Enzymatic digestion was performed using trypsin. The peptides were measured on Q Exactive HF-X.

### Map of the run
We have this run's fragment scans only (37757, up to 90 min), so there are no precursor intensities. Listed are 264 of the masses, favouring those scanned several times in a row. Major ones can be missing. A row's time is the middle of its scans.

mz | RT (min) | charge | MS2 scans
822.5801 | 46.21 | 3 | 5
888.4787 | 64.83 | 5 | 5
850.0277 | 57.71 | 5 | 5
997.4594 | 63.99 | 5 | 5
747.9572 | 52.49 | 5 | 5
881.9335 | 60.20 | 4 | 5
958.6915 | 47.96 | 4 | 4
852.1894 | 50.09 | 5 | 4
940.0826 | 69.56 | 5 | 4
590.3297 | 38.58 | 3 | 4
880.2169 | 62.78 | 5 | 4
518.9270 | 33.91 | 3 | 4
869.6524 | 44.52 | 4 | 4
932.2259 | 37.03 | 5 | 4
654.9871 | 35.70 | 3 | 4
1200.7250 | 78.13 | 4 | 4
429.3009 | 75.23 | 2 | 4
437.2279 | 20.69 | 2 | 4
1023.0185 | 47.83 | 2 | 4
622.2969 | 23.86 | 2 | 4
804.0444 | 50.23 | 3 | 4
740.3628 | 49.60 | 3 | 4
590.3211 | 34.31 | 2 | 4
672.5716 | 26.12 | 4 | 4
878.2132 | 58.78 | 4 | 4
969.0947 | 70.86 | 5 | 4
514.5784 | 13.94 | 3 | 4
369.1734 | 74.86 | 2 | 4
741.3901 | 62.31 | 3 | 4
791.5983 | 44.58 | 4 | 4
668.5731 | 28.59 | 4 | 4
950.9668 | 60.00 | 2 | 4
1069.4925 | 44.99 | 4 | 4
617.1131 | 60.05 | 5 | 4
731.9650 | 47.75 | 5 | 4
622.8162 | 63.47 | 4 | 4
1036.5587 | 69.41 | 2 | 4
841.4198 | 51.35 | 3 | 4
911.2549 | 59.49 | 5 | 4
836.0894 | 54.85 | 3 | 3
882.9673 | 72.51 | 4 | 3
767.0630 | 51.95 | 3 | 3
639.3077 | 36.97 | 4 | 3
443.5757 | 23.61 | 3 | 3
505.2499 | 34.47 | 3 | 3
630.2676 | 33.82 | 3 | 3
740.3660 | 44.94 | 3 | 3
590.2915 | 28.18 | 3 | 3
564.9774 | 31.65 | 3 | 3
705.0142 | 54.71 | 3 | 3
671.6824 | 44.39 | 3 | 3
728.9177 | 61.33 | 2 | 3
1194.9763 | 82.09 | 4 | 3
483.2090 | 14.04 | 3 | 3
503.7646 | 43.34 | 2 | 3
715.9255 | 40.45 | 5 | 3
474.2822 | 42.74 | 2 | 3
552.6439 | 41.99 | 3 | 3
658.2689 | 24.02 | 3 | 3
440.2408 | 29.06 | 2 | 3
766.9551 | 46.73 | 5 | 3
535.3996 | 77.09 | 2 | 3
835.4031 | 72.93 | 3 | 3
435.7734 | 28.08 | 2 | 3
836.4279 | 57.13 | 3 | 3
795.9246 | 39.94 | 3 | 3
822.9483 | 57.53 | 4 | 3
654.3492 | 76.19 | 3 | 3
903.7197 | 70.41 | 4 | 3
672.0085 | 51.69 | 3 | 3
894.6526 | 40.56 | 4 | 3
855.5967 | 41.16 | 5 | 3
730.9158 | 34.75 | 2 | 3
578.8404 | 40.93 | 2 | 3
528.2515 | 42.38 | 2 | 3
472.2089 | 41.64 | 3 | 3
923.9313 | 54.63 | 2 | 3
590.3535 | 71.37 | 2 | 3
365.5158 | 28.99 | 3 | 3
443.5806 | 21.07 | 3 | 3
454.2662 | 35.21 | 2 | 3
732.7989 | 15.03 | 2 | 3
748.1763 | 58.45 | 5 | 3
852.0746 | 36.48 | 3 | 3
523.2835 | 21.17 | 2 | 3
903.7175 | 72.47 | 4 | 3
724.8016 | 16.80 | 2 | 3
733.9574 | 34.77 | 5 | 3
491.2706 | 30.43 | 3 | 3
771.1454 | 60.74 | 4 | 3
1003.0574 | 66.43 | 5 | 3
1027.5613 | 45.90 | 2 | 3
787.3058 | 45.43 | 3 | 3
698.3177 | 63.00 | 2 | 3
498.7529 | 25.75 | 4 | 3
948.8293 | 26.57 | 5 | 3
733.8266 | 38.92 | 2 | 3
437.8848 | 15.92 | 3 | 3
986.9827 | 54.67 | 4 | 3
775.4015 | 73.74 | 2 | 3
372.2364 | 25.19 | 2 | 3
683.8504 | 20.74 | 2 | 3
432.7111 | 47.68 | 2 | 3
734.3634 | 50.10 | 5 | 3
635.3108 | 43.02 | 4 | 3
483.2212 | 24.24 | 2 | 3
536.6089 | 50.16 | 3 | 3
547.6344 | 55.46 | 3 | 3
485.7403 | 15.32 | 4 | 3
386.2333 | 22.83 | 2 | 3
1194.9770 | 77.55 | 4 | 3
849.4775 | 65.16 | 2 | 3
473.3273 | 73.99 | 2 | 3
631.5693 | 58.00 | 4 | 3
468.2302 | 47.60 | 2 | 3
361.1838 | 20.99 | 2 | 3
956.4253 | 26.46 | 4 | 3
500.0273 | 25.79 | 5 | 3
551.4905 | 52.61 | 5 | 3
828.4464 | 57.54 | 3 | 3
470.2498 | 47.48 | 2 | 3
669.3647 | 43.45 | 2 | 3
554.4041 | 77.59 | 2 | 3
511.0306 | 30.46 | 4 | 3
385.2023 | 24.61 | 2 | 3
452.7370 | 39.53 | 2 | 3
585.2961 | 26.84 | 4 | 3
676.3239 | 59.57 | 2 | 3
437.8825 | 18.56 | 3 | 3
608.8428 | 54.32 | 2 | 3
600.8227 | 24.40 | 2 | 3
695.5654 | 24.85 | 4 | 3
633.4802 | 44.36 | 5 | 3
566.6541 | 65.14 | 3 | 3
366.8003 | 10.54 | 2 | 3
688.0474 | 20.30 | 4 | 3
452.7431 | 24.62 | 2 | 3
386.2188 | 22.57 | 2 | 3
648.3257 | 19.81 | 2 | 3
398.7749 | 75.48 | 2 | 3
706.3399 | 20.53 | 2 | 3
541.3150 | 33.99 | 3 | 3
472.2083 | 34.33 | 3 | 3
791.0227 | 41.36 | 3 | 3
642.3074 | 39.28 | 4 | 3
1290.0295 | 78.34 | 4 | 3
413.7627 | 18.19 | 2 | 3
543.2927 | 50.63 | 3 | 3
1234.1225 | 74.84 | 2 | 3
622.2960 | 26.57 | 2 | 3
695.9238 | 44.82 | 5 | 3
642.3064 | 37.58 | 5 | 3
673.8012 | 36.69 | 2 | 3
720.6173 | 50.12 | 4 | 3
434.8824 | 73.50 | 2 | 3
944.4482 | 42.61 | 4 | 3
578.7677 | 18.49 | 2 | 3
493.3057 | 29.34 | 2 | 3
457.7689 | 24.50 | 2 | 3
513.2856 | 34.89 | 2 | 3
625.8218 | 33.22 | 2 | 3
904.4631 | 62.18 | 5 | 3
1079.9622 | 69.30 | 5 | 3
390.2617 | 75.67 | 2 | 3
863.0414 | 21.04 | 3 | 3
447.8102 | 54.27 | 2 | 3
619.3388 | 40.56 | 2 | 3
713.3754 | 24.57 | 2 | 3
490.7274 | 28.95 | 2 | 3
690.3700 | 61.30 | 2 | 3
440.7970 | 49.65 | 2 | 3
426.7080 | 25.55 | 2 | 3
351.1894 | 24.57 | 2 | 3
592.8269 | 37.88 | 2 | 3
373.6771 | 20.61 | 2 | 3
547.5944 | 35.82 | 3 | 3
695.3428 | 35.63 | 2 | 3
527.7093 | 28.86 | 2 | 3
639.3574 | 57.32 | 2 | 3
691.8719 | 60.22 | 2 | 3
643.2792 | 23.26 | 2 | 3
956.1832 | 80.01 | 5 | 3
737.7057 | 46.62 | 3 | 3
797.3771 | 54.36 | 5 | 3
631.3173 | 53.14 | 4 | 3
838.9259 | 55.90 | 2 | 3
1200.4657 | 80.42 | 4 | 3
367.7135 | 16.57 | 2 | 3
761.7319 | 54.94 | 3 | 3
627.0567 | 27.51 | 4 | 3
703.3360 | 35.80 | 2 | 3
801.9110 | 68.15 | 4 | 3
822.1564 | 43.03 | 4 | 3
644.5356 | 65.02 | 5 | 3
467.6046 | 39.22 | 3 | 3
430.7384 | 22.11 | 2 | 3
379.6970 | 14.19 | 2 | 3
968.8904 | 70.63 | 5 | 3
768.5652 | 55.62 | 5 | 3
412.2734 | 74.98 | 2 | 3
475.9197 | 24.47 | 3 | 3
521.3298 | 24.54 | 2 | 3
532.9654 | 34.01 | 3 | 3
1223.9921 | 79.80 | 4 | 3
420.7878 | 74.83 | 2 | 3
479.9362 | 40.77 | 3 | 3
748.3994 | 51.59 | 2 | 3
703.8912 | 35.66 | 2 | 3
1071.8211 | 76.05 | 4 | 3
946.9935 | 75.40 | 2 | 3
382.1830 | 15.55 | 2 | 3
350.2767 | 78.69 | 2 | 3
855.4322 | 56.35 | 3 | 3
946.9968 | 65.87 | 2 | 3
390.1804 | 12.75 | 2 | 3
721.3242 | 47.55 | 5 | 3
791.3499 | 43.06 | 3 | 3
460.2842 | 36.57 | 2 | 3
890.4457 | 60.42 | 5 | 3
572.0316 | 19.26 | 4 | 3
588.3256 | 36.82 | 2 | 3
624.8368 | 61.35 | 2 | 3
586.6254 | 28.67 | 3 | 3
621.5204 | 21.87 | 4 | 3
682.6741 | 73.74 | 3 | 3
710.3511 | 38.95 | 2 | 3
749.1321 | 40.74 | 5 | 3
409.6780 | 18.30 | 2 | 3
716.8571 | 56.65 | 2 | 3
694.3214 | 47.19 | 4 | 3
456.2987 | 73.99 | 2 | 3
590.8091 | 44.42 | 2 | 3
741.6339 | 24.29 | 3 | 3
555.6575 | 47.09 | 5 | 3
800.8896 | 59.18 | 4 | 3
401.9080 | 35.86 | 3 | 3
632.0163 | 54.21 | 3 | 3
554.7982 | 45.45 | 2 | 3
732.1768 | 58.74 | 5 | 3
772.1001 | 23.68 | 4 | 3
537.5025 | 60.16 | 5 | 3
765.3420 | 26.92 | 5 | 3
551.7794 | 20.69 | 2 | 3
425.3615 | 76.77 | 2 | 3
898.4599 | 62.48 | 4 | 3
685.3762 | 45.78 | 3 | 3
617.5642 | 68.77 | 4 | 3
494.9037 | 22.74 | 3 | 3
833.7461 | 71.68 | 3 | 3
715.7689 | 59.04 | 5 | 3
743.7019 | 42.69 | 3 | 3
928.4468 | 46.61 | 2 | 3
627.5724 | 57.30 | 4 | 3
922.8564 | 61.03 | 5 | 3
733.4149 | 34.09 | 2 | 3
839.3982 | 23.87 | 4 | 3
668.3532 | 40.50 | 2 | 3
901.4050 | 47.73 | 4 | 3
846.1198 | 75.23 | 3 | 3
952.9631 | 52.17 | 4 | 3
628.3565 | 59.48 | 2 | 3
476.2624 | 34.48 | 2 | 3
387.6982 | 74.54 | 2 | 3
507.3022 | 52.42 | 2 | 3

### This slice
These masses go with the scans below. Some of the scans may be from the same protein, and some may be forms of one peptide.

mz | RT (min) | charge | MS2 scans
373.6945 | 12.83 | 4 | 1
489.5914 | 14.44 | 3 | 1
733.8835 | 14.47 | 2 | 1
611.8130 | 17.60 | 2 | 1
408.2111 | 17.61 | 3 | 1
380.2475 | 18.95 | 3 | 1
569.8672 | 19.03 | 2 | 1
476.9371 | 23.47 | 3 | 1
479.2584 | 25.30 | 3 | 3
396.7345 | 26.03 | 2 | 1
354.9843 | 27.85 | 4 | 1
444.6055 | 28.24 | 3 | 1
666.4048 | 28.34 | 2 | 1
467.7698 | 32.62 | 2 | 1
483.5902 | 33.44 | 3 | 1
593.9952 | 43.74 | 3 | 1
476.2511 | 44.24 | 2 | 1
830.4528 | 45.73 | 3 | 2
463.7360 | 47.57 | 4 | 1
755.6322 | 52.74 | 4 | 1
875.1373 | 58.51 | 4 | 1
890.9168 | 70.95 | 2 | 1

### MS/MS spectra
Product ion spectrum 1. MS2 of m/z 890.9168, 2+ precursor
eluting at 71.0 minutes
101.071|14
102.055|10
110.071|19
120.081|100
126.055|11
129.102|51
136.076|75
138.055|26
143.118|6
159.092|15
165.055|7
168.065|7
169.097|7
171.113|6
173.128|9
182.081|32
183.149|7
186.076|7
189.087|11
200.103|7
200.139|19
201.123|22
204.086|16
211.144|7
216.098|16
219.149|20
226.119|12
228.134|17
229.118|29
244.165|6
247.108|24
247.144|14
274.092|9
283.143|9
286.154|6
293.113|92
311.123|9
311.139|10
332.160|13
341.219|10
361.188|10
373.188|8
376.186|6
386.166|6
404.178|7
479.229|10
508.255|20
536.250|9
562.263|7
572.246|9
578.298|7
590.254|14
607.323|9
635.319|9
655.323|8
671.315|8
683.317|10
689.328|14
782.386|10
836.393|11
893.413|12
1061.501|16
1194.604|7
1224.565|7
Rank 1: TSSQWVFGPAYFVEY (prob. 99%)
Assignments:
immonium Q: 101.071
immonium E: 102.055
immonium F: 120.081
immonium Y: 136.076
immonium W: 159.092
int PA: 169.097
y(1)+: 182.081
b(2)+: 189.087
int VE-CO: 201.123
int SQ: 216.098
int VF-CO: 219.149
int GPA: 226.119
int VE: 229.118
int VF: 247.144
int YF-CO: 283.143
int WV: 286.154
y(2)-H2O+: 293.113
y(2)+: 311.123
int YF: 311.139
int PAY: 332.160
int FGPA: 373.188
int FVE: 376.186
b(4)-H2O+: 386.166
b(4)+: 404.178
int PAYF: 479.229
a(5)+: 562.263
b(5)-H2O+: 572.246
int PAYFV: 578.298
b(5)+: 590.254
b(6)-H2O+: 671.315
b(6)+: 689.328
b(7)+: 836.393
b(8)+: 893.413
b(10)+: 1061.501
b(11)+: 1224.565

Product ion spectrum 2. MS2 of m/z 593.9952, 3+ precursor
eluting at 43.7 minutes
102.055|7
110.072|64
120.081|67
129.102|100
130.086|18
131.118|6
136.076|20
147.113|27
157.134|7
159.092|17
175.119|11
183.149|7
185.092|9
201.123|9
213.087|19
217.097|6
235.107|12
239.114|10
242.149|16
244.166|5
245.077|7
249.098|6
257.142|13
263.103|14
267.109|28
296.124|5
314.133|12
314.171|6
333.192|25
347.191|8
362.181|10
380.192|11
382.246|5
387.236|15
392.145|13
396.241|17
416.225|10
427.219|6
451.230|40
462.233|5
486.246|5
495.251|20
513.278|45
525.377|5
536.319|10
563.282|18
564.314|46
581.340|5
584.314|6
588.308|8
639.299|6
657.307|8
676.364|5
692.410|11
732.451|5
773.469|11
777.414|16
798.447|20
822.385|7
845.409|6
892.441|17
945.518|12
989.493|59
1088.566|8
Rank 1: HELAIKVPDTITEWK (prob. 99%)
Assignments:
immonium E: 102.055
immonium H: 110.072
y(1)-H2O+: 129.102
y(1)-NH3+: 130.086
y(1)+: 147.113
immonium W: 159.092
int PD-CO: 185.092
int PD: 213.087
a(2)+: 239.114
b(2)-H2O+: 249.098
b(2)+: 267.109
int PDT-H2O: 296.124
int PDT: 314.133
int ELA: 314.171
y(2)+: 333.192
b(3)-H2O+: 362.181
b(3)+: 380.192
b(7)-H2O++: 387.236
b(7)++: 396.241
int PDTI: 427.219
b(4)+: 451.230
y(3)+: 462.233
y(8)-H2O++: 486.246
y(8)++: 495.251
a(5)+: 536.319
y(4)+: 563.282
b(5)+: 564.314
int PDTITE: 657.307
y(5)+: 676.364
b(6)+: 692.410
b(7)-H2O+: 773.469
y(6)+: 777.414
y(7)+: 892.441
y(8)+: 989.493
y(9)+: 1088.566

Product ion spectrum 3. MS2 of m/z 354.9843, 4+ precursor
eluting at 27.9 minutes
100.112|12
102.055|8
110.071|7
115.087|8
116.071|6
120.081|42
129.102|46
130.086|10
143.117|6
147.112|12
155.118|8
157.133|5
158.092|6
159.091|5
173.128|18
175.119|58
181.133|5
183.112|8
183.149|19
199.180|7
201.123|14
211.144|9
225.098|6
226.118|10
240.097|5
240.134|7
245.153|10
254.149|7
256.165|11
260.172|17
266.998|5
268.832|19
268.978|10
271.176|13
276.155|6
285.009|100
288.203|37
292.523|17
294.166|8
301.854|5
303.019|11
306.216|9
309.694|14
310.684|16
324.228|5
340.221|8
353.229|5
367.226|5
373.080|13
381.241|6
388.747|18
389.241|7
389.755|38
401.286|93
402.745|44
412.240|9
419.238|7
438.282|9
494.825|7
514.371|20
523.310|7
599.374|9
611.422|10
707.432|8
Rank 1: RHTKLAVPIILR (prob. 99%)
Assignments:
immonium H: 110.071
y(1)-NH3+: 158.092
y(1)+: 175.119
y(2)-NH3+: 271.176
b(2)-H2O+: 276.155
y(2)+: 288.203
b(2)+: 294.166
b(8)+++: 301.854
y(5)++: 306.216
b(5)-H2O++: 309.694
int PII: 324.228
y(3)+: 401.286
y(4)+: 514.371
b(4)+: 523.310
y(5)+: 611.422
b(6)+: 707.432

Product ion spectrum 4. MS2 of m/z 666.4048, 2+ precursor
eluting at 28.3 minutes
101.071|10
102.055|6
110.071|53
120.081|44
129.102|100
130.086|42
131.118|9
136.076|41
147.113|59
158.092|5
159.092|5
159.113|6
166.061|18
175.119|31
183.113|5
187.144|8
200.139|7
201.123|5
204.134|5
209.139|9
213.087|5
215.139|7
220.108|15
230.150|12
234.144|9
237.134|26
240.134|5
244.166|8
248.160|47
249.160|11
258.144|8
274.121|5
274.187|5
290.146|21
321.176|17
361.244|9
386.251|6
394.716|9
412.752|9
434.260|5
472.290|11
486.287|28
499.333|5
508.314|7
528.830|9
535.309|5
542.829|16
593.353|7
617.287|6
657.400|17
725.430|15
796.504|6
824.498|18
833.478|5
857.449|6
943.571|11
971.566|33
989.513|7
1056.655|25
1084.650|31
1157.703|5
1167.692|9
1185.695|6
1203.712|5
Rank 1: KTRIPEVFLTK (prob. 99%)
Assignments:
immonium E: 102.055
immonium F: 120.081
y(1)-H2O+: 129.102
y(1)-NH3+: 130.086
y(1)+: 147.113
int LT-CO: 187.144
int LT: 215.139
b(2)+: 230.150
y(2)+: 248.160
y(3)+: 361.244
b(3)+: 386.251
b(7)++: 412.752
b(8)++: 486.287
b(4)+: 499.333
y(4)+: 508.314
b(9)++: 542.829
b(10)++: 593.353
parent-H2O++: 657.400
b(6)+: 725.430
a(7)+: 796.504
b(7)+: 824.498
y(7)+: 833.478
a(8)+: 943.571
b(8)+: 971.566
a(9)+: 1056.655
b(9)+: 1084.650
a(10)+: 1157.703
b(10)-H2O+: 1167.692
b(10)+: 1185.695
y(10)+: 1203.712

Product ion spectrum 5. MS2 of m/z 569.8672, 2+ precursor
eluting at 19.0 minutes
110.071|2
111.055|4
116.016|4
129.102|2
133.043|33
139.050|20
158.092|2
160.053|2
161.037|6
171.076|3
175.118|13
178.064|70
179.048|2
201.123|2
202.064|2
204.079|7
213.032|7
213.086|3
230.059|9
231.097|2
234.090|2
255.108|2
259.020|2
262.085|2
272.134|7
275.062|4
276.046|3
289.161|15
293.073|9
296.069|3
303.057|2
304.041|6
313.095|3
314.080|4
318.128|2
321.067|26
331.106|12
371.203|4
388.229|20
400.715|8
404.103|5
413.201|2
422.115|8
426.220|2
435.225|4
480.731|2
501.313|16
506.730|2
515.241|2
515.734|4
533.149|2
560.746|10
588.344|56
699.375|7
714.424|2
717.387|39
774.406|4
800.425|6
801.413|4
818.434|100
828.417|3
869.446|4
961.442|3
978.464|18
Rank 1: VVLLKEPGKR (prob. 60%); alternatively anything else (prob. 40%)
Assignments:
y(1)-NH3+: 158.092
y(1)+: 175.118
y(6)+: 714.424

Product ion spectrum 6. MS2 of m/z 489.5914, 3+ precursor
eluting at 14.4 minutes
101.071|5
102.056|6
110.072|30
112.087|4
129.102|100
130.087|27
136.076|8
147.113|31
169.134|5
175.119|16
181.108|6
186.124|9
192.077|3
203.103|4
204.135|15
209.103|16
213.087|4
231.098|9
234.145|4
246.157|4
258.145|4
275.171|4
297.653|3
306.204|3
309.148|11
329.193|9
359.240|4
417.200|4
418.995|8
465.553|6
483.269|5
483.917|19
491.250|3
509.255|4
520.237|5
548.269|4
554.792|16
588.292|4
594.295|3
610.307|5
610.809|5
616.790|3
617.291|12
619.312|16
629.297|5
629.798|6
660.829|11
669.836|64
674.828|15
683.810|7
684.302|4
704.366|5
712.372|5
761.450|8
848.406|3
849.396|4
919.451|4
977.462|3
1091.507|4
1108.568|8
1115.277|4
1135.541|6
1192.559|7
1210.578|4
Rank 1: KTEYQLRGESAGK (prob. 99%)
Assignments:
immonium Q: 101.071
immonium E: 102.056
immonium R-NH3: 112.087
y(1)-H2O+: 129.102
y(1)-NH3+: 130.087
immonium Y: 136.076
y(1)+: 147.113
y(2)-H2O+: 186.124
y(2)+: 204.135
y(3)-NH3+: 258.145
y(3)+: 275.171
parent-NH3+++: 483.917
y(5)+: 491.250
y(6)+: 548.269
y(10)++: 554.792
b(10)-NH3++: 588.292
y(11)-H2O++: 610.307
y(11)-NH3++: 610.809
y(11)++: 619.312
b(12)++: 660.829
y(12)++: 669.836
y(7)+: 704.366
y(10)+: 1108.568

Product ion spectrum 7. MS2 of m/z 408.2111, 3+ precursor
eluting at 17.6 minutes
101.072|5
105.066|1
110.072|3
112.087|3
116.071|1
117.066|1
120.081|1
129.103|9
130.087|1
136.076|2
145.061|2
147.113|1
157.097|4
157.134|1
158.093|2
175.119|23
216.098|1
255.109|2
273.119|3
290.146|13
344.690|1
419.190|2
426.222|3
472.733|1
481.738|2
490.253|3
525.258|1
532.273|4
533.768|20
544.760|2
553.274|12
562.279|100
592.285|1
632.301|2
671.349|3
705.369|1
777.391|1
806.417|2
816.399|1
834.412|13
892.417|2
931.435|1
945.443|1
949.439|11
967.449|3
Rank 1: VGSQYRLEDR (prob. 99%)
Assignments:
immonium Q: 101.072
immonium R-NH3: 112.087
int GS-CO: 117.066
a(2)+: 129.103
immonium Y: 136.076
int GS: 145.061
b(2)+: 157.097
y(1)-NH3+: 158.093
y(1)+: 175.119
int SQ: 216.098
y(2)-NH3+: 273.119
y(2)+: 290.146
y(5)++: 344.690
y(3)+: 419.190
y(6)++: 426.222
y(7)-NH3++: 481.738
y(7)++: 490.253
y(8)-NH3++: 525.258
y(4)+: 532.273
y(8)++: 533.768
y(9)-H2O++: 553.274
y(9)++: 562.279
y(5)-NH3+: 671.349
y(6)-NH3+: 834.412

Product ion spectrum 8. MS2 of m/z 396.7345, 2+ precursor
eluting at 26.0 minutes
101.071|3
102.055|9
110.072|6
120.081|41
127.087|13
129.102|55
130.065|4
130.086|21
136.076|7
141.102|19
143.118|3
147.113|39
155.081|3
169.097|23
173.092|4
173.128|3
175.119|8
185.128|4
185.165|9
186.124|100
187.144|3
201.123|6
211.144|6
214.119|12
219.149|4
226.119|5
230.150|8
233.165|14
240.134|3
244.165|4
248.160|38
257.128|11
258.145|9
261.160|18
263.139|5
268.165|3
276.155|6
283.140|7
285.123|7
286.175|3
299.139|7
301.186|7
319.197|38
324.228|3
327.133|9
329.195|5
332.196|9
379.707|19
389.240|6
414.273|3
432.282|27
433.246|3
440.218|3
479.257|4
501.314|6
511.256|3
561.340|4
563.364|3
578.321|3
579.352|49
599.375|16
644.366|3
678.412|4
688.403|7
Rank 1: NVFLATK (prob. 99%)
Assignments:
immonium F: 120.081
y(1)-H2O+: 129.102
y(1)-NH3+: 130.086
y(1)+: 147.113
int AT-H2O: 155.081
int AT: 173.092
int LA: 185.128
a(2)+: 186.124
b(2)+: 214.119
y(2)-H2O+: 230.150
int FL-CO: 233.165
y(2)+: 248.160
int FL: 261.160
int LAT-H2O: 268.165
int LAT: 286.175
y(3)-H2O+: 301.186
y(3)+: 319.197
int FLA: 332.196
y(4)-H2O+: 414.273
y(4)+: 432.282
int FLAT: 433.246
y(5)-H2O+: 561.340
y(5)+: 579.352
y(6)+: 678.412

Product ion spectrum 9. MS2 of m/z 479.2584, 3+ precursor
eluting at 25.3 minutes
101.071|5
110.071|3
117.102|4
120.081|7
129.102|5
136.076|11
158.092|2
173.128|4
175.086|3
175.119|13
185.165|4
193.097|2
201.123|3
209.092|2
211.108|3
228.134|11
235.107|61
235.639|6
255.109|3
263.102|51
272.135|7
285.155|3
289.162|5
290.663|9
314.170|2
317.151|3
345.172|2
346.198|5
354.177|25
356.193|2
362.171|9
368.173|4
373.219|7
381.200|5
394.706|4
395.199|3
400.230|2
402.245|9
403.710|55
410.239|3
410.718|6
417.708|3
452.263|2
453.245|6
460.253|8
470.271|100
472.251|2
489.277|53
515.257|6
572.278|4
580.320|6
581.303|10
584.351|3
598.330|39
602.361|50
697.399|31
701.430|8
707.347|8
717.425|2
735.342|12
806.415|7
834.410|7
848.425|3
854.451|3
Rank 1: DRKDGYVLSLNR (prob. 99%)
Assignments:
immonium Y: 136.076
y(1)-NH3+: 158.092
y(1)+: 175.119
b(2)-NH3+: 255.109
b(2)+: 272.135
y(2)+: 289.162
b(6)++: 368.173
b(3)+: 400.230
y(3)+: 402.245
b(7)++: 417.708
y(4)-NH3+: 472.251
y(4)+: 489.277
b(4)+: 515.257
b(5)+: 572.278
y(5)-H2O+: 584.351
y(5)+: 602.361
y(6)+: 701.430
a(6)+: 707.347
b(6)+: 735.342
a(7)+: 806.415
b(7)+: 834.410
Likely interfering peptide: DFVQPPTR (2+, m/z 480.25): b(2)+ 263.102, b(3)+ 362.171, y(3)+ 373.219, y(4)+ 470.271, y(5)+ 598.330, y(6)+ 697.399

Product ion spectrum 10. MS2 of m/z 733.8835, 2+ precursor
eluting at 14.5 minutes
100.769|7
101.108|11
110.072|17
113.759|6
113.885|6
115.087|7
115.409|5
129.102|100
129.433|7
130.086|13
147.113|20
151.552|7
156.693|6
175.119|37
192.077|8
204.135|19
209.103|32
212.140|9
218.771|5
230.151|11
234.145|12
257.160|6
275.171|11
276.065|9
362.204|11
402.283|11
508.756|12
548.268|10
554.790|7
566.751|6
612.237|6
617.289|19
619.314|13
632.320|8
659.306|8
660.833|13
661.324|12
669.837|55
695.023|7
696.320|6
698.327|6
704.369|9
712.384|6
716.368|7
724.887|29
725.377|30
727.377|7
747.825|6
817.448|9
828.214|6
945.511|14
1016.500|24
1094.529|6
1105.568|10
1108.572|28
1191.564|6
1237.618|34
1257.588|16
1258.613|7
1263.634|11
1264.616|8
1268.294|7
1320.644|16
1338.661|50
The same neutral mass as scan 6, at another charge and at about the same time. Recurring here: that scan's y(2)+, y(3)+, y(6)+, y(7)+, y(10)+, y(10)++, y(11)++ and y(12)++.
Rank 1: KTEYQLRGESAGK (prob. 99%)
Assignments:
a(1)+: 101.108
y(1)-H2O+: 129.102
y(1)-NH3+: 130.086
y(1)+: 147.113
y(2)+: 204.135
b(2)-H2O+: 212.140
b(2)+: 230.151
y(3)-H2O+: 257.160
y(3)+: 275.171
y(4)+: 362.204
y(6)+: 548.268
y(10)++: 554.790
y(11)++: 619.314
b(11)++: 632.320
b(12)++: 660.833
y(12)-NH3++: 661.324
y(12)++: 669.837
y(7)+: 704.369
parent-H2O++: 724.887
parent-NH3++: 725.377
y(8)+: 817.448
y(9)+: 945.511
b(9)+: 1105.568
y(10)+: 1108.572
y(11)+: 1237.618
b(11)+: 1263.634
b(12)+: 1320.644
y(12)+: 1338.661

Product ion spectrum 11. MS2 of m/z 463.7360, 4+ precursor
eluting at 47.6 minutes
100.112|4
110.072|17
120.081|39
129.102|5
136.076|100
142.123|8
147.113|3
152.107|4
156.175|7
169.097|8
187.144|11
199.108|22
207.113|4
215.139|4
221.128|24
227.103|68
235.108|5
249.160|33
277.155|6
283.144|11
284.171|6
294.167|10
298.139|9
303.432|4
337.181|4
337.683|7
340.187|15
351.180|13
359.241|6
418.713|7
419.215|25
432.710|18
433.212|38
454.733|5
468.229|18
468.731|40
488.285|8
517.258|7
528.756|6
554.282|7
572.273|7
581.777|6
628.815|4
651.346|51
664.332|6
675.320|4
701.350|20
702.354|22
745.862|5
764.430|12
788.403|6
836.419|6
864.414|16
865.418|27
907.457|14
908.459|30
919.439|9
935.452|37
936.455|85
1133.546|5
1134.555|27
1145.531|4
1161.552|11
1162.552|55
Rank 1: LTFYALSHMINNYHK (prob. 99%)
Assignments:
immonium H: 110.072
immonium F: 120.081
y(1)-H2O+: 129.102
immonium Y: 136.076
y(1)+: 147.113
a(2)+: 187.144
b(2)+: 215.139
y(2)+: 284.171
y(8)++: 528.756
y(9)++: 572.273
y(10)++: 628.815
y(11)++: 664.332
y(5)+: 675.320
y(12)++: 745.862
y(6)+: 788.403
y(7)+: 919.439

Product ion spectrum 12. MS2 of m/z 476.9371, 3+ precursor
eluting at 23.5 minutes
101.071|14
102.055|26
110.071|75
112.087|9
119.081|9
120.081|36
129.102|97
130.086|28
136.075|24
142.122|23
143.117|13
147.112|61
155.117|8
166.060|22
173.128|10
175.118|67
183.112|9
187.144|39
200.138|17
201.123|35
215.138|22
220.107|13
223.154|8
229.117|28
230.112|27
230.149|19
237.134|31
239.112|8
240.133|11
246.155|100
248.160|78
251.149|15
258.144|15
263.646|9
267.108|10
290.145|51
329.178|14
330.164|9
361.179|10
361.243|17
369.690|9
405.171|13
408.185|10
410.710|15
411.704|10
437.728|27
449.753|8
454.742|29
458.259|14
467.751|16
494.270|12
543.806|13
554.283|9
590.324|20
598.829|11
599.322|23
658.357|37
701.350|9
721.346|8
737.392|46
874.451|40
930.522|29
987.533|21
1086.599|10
Rank 1: ITQVLHFTKDAR (prob. 99%)
Assignments:
immonium Q: 101.071
immonium H: 110.071
immonium R-NH3: 112.087
immonium F: 120.081
y(1)+: 175.118
a(2)+: 187.144
b(2)+: 215.138
y(2)+: 246.155
int TQV: 329.178
y(3)+: 361.179
y(7)++: 437.728
y(8)++: 494.270
y(9)++: 543.806
y(5)+: 590.324
y(10)-H2O++: 598.829
y(10)-NH3++: 599.322
y(11)++: 658.357
y(6)+: 737.392
y(7)+: 874.451
y(8)+: 987.533
y(9)+: 1086.599

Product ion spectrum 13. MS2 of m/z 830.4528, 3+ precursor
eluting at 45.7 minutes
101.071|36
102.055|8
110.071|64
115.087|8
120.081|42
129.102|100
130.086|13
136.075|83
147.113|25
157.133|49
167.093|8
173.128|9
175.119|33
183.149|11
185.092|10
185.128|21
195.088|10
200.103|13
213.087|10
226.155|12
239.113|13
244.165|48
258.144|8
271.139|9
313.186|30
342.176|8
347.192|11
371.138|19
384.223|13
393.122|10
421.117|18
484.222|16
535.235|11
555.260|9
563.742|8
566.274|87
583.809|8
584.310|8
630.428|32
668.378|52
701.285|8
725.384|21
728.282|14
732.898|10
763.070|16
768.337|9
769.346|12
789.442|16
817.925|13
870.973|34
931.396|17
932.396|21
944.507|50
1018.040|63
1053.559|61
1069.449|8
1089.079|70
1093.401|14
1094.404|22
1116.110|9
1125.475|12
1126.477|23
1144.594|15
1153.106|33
Rank 1: AIQAAFFYLEPRHAEDKLITR (prob. 99%)
Assignments:
immonium Q: 101.071
immonium E: 102.055
immonium H: 110.071
immonium F: 120.081
immonium Y: 136.075
a(2)+: 157.133
y(1)+: 175.119
b(2)+: 185.128
int QA: 200.103
int QAA: 271.139
b(3)+: 313.186
b(4)+: 384.223
y(5)+: 630.428
y(11)++: 668.378
y(12)++: 732.898
y(13)++: 789.442
y(14)++: 870.973
y(15)++: 944.507
y(16)++: 1018.040
y(17)++: 1053.559
y(18)++: 1089.079
y(19)-NH3++: 1144.594
y(19)++: 1153.106

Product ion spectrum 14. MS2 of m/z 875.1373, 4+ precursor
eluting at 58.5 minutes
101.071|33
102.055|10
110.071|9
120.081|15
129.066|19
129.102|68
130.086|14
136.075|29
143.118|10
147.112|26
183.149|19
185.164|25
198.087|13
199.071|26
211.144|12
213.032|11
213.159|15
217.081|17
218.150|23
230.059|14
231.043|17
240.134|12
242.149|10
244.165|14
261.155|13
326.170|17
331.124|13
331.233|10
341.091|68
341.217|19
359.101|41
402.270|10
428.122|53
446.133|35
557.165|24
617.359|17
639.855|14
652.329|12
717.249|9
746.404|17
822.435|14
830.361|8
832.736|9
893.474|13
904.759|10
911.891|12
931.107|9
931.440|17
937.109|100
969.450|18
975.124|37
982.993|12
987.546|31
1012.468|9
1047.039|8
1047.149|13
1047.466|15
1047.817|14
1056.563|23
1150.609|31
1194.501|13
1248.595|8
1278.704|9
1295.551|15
Rank 1: C[+39.9949]SQSENPSEC[+57.0215]QDKGEEELEKYIQESQALAK (prob. 75%); alternatively anything else (prob. 25%)
Assignments:
immonium Q: 101.071
immonium E: 102.055
y(1)-H2O+: 129.102
y(1)-NH3+: 130.086
immonium Y: 136.075
y(1)+: 147.112
int SE-H2O: 199.071
b(2)-H2O+: 213.032
int SE: 217.081
y(2)+: 218.150
b(2)+: 231.043
int IQ: 242.149
int SEN: 331.124
y(3)+: 331.233
b(3)-H2O+: 341.091
b(3)+: 359.101
y(4)+: 402.270
b(4)-H2O+: 428.122
b(4)+: 446.133
b(5)-H2O+: 557.165
y(6)+: 617.359
y(11)++: 639.855
int PSEC[+57.0215]QD: 717.249
y(7)+: 746.404
y(21)+++: 832.736
y(23)+++: 904.759
y(24)+++: 937.109
y(25)+++: 975.124
y(17)++: 982.993
y(9)+: 987.546
y(18)++: 1047.039
y(27)+++: 1047.149
y(10)+: 1150.609
y(21)++: 1248.595
y(11)+: 1278.704

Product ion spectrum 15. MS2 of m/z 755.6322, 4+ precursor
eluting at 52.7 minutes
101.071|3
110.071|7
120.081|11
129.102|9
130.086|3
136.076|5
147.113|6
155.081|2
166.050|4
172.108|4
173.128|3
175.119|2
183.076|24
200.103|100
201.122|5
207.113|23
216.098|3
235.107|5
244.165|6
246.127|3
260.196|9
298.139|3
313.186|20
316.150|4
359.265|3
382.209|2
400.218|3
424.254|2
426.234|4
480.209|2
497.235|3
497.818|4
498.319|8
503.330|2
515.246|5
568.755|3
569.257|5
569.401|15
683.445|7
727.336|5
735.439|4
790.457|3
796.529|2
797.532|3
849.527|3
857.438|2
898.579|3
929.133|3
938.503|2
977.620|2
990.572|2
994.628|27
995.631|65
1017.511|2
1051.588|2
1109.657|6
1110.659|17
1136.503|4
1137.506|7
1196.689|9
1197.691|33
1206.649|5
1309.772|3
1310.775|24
Rank 1: SFSQAQSHIFVEDSHITDSLTWLSRK (prob. 90%)
Assignments:
immonium Q: 101.071
immonium H: 110.071
immonium F: 120.081
y(1)-H2O+: 129.102
y(1)-NH3+: 130.086
y(1)+: 147.113
a(2)+: 207.113
b(2)+: 235.107
y(4)+: 503.330
y(6)+: 790.457
y(22)+++: 857.438
y(24)+++: 929.133
y(8)+: 990.572
y(17)++: 1017.511
y(10)+: 1206.649
Likely interfering peptide: AQLSDPTLNPLVLK (2+, m/z 754.94): b(2)+ 200.103, y(2)+ 260.196, b(3)+ 313.186, y(3)+ 359.265, b(4)+ 400.218, b(5)+ 515.246, y(5)+ 569.401, y(6)+ 683.445, y(7)+ 796.529, y(9)+ 994.628, y(10)+ 1109.657, y(11)+ 1196.689, y(12)+ 1309.772

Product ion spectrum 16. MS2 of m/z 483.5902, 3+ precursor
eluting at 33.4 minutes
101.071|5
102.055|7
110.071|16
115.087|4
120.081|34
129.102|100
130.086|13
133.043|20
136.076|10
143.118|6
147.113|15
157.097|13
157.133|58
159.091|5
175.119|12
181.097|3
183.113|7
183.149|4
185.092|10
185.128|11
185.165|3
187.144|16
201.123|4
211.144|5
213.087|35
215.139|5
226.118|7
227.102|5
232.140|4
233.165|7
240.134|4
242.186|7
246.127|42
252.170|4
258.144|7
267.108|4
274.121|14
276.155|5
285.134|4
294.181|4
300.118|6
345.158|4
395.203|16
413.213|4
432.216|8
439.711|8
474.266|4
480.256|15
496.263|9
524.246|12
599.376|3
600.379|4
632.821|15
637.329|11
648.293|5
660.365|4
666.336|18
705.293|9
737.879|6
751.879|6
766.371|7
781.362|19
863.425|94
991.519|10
Rank 1: ALC[+57.0215]LKPEIEYGR (prob. 99%)
Assignments:
immonium E: 102.055
immonium C(cam): 133.043
immonium Y: 136.076
a(2)+: 157.133
y(1)+: 175.119
b(2)+: 185.128
y(2)+: 232.140
b(3)+: 345.158
y(3)+: 395.203
y(7)++: 432.216
y(8)++: 496.263
y(4)+: 524.246
y(10)++: 632.821
y(5)+: 637.329
y(6)+: 766.371
y(7)+: 863.425
y(8)+: 991.519

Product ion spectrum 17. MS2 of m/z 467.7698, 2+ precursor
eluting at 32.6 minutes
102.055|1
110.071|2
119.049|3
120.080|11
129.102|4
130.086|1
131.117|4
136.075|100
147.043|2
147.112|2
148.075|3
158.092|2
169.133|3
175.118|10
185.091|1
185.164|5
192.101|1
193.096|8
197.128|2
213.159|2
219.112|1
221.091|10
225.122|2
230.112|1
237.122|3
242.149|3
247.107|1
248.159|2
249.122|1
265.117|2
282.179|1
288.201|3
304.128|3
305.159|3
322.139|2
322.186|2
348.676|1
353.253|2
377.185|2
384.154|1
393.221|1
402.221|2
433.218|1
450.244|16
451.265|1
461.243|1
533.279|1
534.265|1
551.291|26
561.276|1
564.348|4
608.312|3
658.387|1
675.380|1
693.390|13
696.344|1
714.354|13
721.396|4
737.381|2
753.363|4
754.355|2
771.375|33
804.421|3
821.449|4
Rank 1: IQELYIR (prob. 50%); alternatively LQELYLR (prob. 50%)
Mass alone cannot separate the I and L versions.
Assignments under the best match:
immonium E: 102.055
immonium Y: 136.075
y(1)-NH3+: 158.092
y(1)+: 175.118
b(2)-NH3+: 225.122
b(2)+: 242.149
y(2)+: 288.201
y(6)-H2O++: 402.221
y(3)+: 451.265
y(4)+: 564.348
y(5)-H2O+: 675.380
y(5)+: 693.390
y(6)-NH3+: 804.421
y(6)+: 821.449

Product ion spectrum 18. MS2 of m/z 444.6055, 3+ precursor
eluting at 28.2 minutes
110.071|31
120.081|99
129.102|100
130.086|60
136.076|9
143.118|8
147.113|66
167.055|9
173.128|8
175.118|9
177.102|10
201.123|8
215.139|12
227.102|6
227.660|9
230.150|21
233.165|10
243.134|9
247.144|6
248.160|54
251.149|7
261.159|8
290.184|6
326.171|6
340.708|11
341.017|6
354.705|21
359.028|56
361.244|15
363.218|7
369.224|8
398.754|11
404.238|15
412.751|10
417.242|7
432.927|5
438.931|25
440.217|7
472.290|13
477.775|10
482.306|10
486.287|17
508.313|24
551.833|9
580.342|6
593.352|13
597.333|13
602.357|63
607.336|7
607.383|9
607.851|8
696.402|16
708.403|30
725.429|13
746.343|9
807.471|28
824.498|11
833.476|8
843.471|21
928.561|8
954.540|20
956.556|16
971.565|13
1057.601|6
The same neutral mass as scan 4, in a different charge state and at about the same time. Shared peaks include scan 4's b(8)+, b(8)++, b(10)++, y(1)+, y(2)+, y(3)+, y(4)+ and y(7)+.
Rank 1: KTRIPEVFLTK (prob. 99%)
Assignments:
immonium F: 120.081
y(1)-H2O+: 129.102
y(1)-NH3+: 130.086
y(1)+: 147.113
int LT: 215.139
int PE: 227.102
b(2)+: 230.150
int FL-CO: 233.165
int VF: 247.144
y(2)+: 248.160
int FL: 261.159
b(5)-NH3++: 290.184
int PEV: 326.171
b(6)-NH3++: 354.705
y(3)+: 361.244
b(6)++: 363.218
b(3)-NH3+: 369.224
b(7)-NH3++: 404.238
b(7)++: 412.751
y(7)++: 417.242
parent-NH3+++: 438.931
b(8)-NH3++: 477.775
b(4)-NH3+: 482.306
b(8)++: 486.287
y(4)+: 508.313
y(9)++: 551.833
b(10)++: 593.352
y(10)++: 602.357
y(5)+: 607.383
b(6)-NH3+: 708.403
b(6)+: 725.429
b(7)-NH3+: 807.471
b(7)+: 824.498
y(7)+: 833.476
b(8)-NH3+: 954.540
b(8)+: 971.565

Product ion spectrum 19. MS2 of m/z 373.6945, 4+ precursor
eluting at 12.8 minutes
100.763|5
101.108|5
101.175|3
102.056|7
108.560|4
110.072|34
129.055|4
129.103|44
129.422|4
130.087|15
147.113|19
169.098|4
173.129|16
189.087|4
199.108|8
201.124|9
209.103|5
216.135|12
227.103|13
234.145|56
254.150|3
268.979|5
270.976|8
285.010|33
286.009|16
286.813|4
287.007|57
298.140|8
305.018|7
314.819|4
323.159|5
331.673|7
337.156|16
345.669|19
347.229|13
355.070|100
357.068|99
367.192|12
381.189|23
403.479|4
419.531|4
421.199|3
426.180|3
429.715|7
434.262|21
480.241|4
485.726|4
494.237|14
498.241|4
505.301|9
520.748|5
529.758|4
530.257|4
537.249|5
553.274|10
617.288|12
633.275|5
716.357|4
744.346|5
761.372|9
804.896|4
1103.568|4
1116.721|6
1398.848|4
Rank 1: KSEAHHAPEASLSK (prob. 99%)
Assignments:
a(1)+: 101.108
immonium E: 102.056
immonium H: 110.072
y(1)-H2O+: 129.103
y(1)-NH3+: 130.087
y(1)+: 147.113
b(2)-NH3+: 199.108
b(2)+: 216.135
y(2)+: 234.145
b(8)+++: 286.813
int APE: 298.140
b(6)-NH3++: 337.156
b(6)++: 345.669
y(3)+: 347.229
b(7)++: 381.189
b(8)-NH3++: 421.199
b(8)++: 429.715
y(4)+: 434.262
b(9)-NH3++: 485.726
b(9)++: 494.237
y(5)+: 505.301
b(10)-H2O++: 520.748
b(10)++: 529.758
b(10)++ 13C: 530.257
b(5)+: 553.274
b(7)-NH3+: 744.346
b(7)+: 761.372

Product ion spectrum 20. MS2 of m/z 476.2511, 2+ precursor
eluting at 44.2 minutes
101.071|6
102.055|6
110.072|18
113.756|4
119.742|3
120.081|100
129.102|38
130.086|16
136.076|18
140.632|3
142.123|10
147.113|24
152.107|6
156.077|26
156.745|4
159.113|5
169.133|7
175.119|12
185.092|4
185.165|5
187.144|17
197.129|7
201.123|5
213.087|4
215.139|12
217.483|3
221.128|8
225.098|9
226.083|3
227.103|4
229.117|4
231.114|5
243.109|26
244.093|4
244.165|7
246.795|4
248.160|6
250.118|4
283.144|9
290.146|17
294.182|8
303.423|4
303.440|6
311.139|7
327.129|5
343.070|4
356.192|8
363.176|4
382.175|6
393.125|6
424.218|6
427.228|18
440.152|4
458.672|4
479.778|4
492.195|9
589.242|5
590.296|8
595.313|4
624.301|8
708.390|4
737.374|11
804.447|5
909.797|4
Rank 1: LTFYALSH (prob. 99%)
Assignments:
immonium H: 110.072
immonium F: 120.081
immonium Y: 136.076
y(1)+: 156.077
a(2)+: 187.144
b(2)-H2O+: 197.129
int LS: 201.123
b(2)+: 215.139
y(2)-H2O+: 225.098
y(2)+: 243.109
int FY-CO: 283.144
int FY: 311.139
y(3)+: 356.192
int FYA: 382.175
y(4)+: 427.228
y(5)+: 590.296
y(6)+: 737.374

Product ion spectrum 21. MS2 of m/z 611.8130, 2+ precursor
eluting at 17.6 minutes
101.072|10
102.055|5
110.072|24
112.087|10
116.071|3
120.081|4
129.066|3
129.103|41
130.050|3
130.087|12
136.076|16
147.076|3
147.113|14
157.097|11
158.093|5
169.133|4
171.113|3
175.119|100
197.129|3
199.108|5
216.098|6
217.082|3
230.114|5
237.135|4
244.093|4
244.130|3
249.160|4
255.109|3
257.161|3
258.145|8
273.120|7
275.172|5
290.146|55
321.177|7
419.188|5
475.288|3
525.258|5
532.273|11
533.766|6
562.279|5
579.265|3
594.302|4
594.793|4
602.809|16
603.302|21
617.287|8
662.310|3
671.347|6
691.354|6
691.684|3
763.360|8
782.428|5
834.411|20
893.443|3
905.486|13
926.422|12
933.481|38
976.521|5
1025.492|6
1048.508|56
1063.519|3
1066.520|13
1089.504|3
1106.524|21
Same neutral mass as scan 7, at another charge and at about the same time. Recurring here: scan 7's b(2)+, y(1)+, y(2)+, y(3)+, y(4)+, y(8)++ and y(9)++.
Rank 1: VGSQYRLEDR (prob. 99%)
Assignments:
immonium Q: 101.072
immonium E: 102.055
immonium R-NH3: 112.087
a(2)+: 129.103
immonium Y: 136.076
b(2)+: 157.097
y(1)-NH3+: 158.093
y(1)+: 175.119
int SQ: 216.098
b(3)+: 244.130
y(2)-NH3+: 273.120
y(2)+: 290.146
y(3)+: 419.188
y(8)-NH3++: 525.258
y(4)+: 532.273
y(8)++: 533.766
y(9)++: 562.279
parent-H2O++: 602.809
parent-NH3++: 603.302
y(5)-NH3+: 671.347
b(6)+: 691.354
y(6)-NH3+: 834.411
a(8)+: 905.486
b(8)+: 933.481
b(9)+: 1048.508
y(8)+: 1066.520
y(9)-NH3+: 1106.524

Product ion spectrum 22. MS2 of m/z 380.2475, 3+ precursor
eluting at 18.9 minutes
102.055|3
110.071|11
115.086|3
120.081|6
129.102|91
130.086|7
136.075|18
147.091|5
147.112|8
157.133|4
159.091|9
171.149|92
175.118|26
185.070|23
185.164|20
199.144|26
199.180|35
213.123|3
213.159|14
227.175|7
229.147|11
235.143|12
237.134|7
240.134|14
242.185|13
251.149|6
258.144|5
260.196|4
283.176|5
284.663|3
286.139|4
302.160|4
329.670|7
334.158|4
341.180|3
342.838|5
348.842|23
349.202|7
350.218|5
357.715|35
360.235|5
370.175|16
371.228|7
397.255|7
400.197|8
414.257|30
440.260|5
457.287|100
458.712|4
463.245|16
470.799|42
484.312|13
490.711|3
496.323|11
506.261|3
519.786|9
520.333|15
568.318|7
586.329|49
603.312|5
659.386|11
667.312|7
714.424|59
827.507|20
Rank 1: VVLLKEPGKR (prob. 99%)
Assignments:
immonium E: 102.055
a(2)+: 171.149
y(1)+: 175.118
int VL-CO: 185.164
b(2)+: 199.144
int LL-CO: 199.180
int VL: 213.159
int LL: 227.175
y(4)++: 229.147
int KE-H2O: 240.134
int LK: 242.185
int KE: 258.144
int PGK: 283.176
y(5)-H2O++: 284.663
y(6)-NH3++: 349.202
y(6)++: 357.715
y(3)+: 360.235
int LKE: 371.228
y(7)++: 414.257
y(4)-NH3+: 440.260
y(4)+: 457.287
y(8)++: 470.799
int LLKE: 484.312
y(9)++: 520.333
y(5)-H2O+: 568.318
y(5)+: 586.329
y(6)+: 714.424
y(7)+: 827.507

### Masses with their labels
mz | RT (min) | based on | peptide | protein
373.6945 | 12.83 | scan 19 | KSEAHHAPEASLSK | -
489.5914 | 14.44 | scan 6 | KTEYQLRGESAGK | -
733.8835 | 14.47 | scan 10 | KTEYQLRGESAGK | -
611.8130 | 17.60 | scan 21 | VGSQYRLEDR | -
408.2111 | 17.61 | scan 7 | VGSQYRLEDR | -
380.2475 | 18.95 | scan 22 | VVLLKEPGKR | -
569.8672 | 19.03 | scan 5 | VVLLKEPGKR (uncertain) | -
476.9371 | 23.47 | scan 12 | ITQVLHFTKDAR | -
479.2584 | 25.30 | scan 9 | DRKDGYVLSLNR | -
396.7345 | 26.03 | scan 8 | NVFLATK | -
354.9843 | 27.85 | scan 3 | RHTKLAVPIILR | -
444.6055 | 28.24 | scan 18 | KTRIPEVFLTK | -
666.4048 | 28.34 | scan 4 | KTRIPEVFLTK | -
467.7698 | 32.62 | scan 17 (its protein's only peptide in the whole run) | IQELYIR (I or L uncertain) | NUP210 (rests on one peptide)
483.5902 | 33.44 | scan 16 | ALC[+57.0215]LKPEIEYGR | -
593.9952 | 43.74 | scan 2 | HELAIKVPDTITEWK | -
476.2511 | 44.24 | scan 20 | LTFYALSH | -
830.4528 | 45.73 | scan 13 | AIQAAFFYLEPRHAEDKLITR | -
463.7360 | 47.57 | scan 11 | LTFYALSHMINNYHK | -
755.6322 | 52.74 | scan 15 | SFSQAQSHIFVEDSHITDSLTWLSRK | -
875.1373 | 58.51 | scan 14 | C[+39.9949]SQSENPSEC[+57.0215]QDKGEEELEKYIQESQALAK (uncertain) | -
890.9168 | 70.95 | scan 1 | TSSQWVFGPAYFVEY | -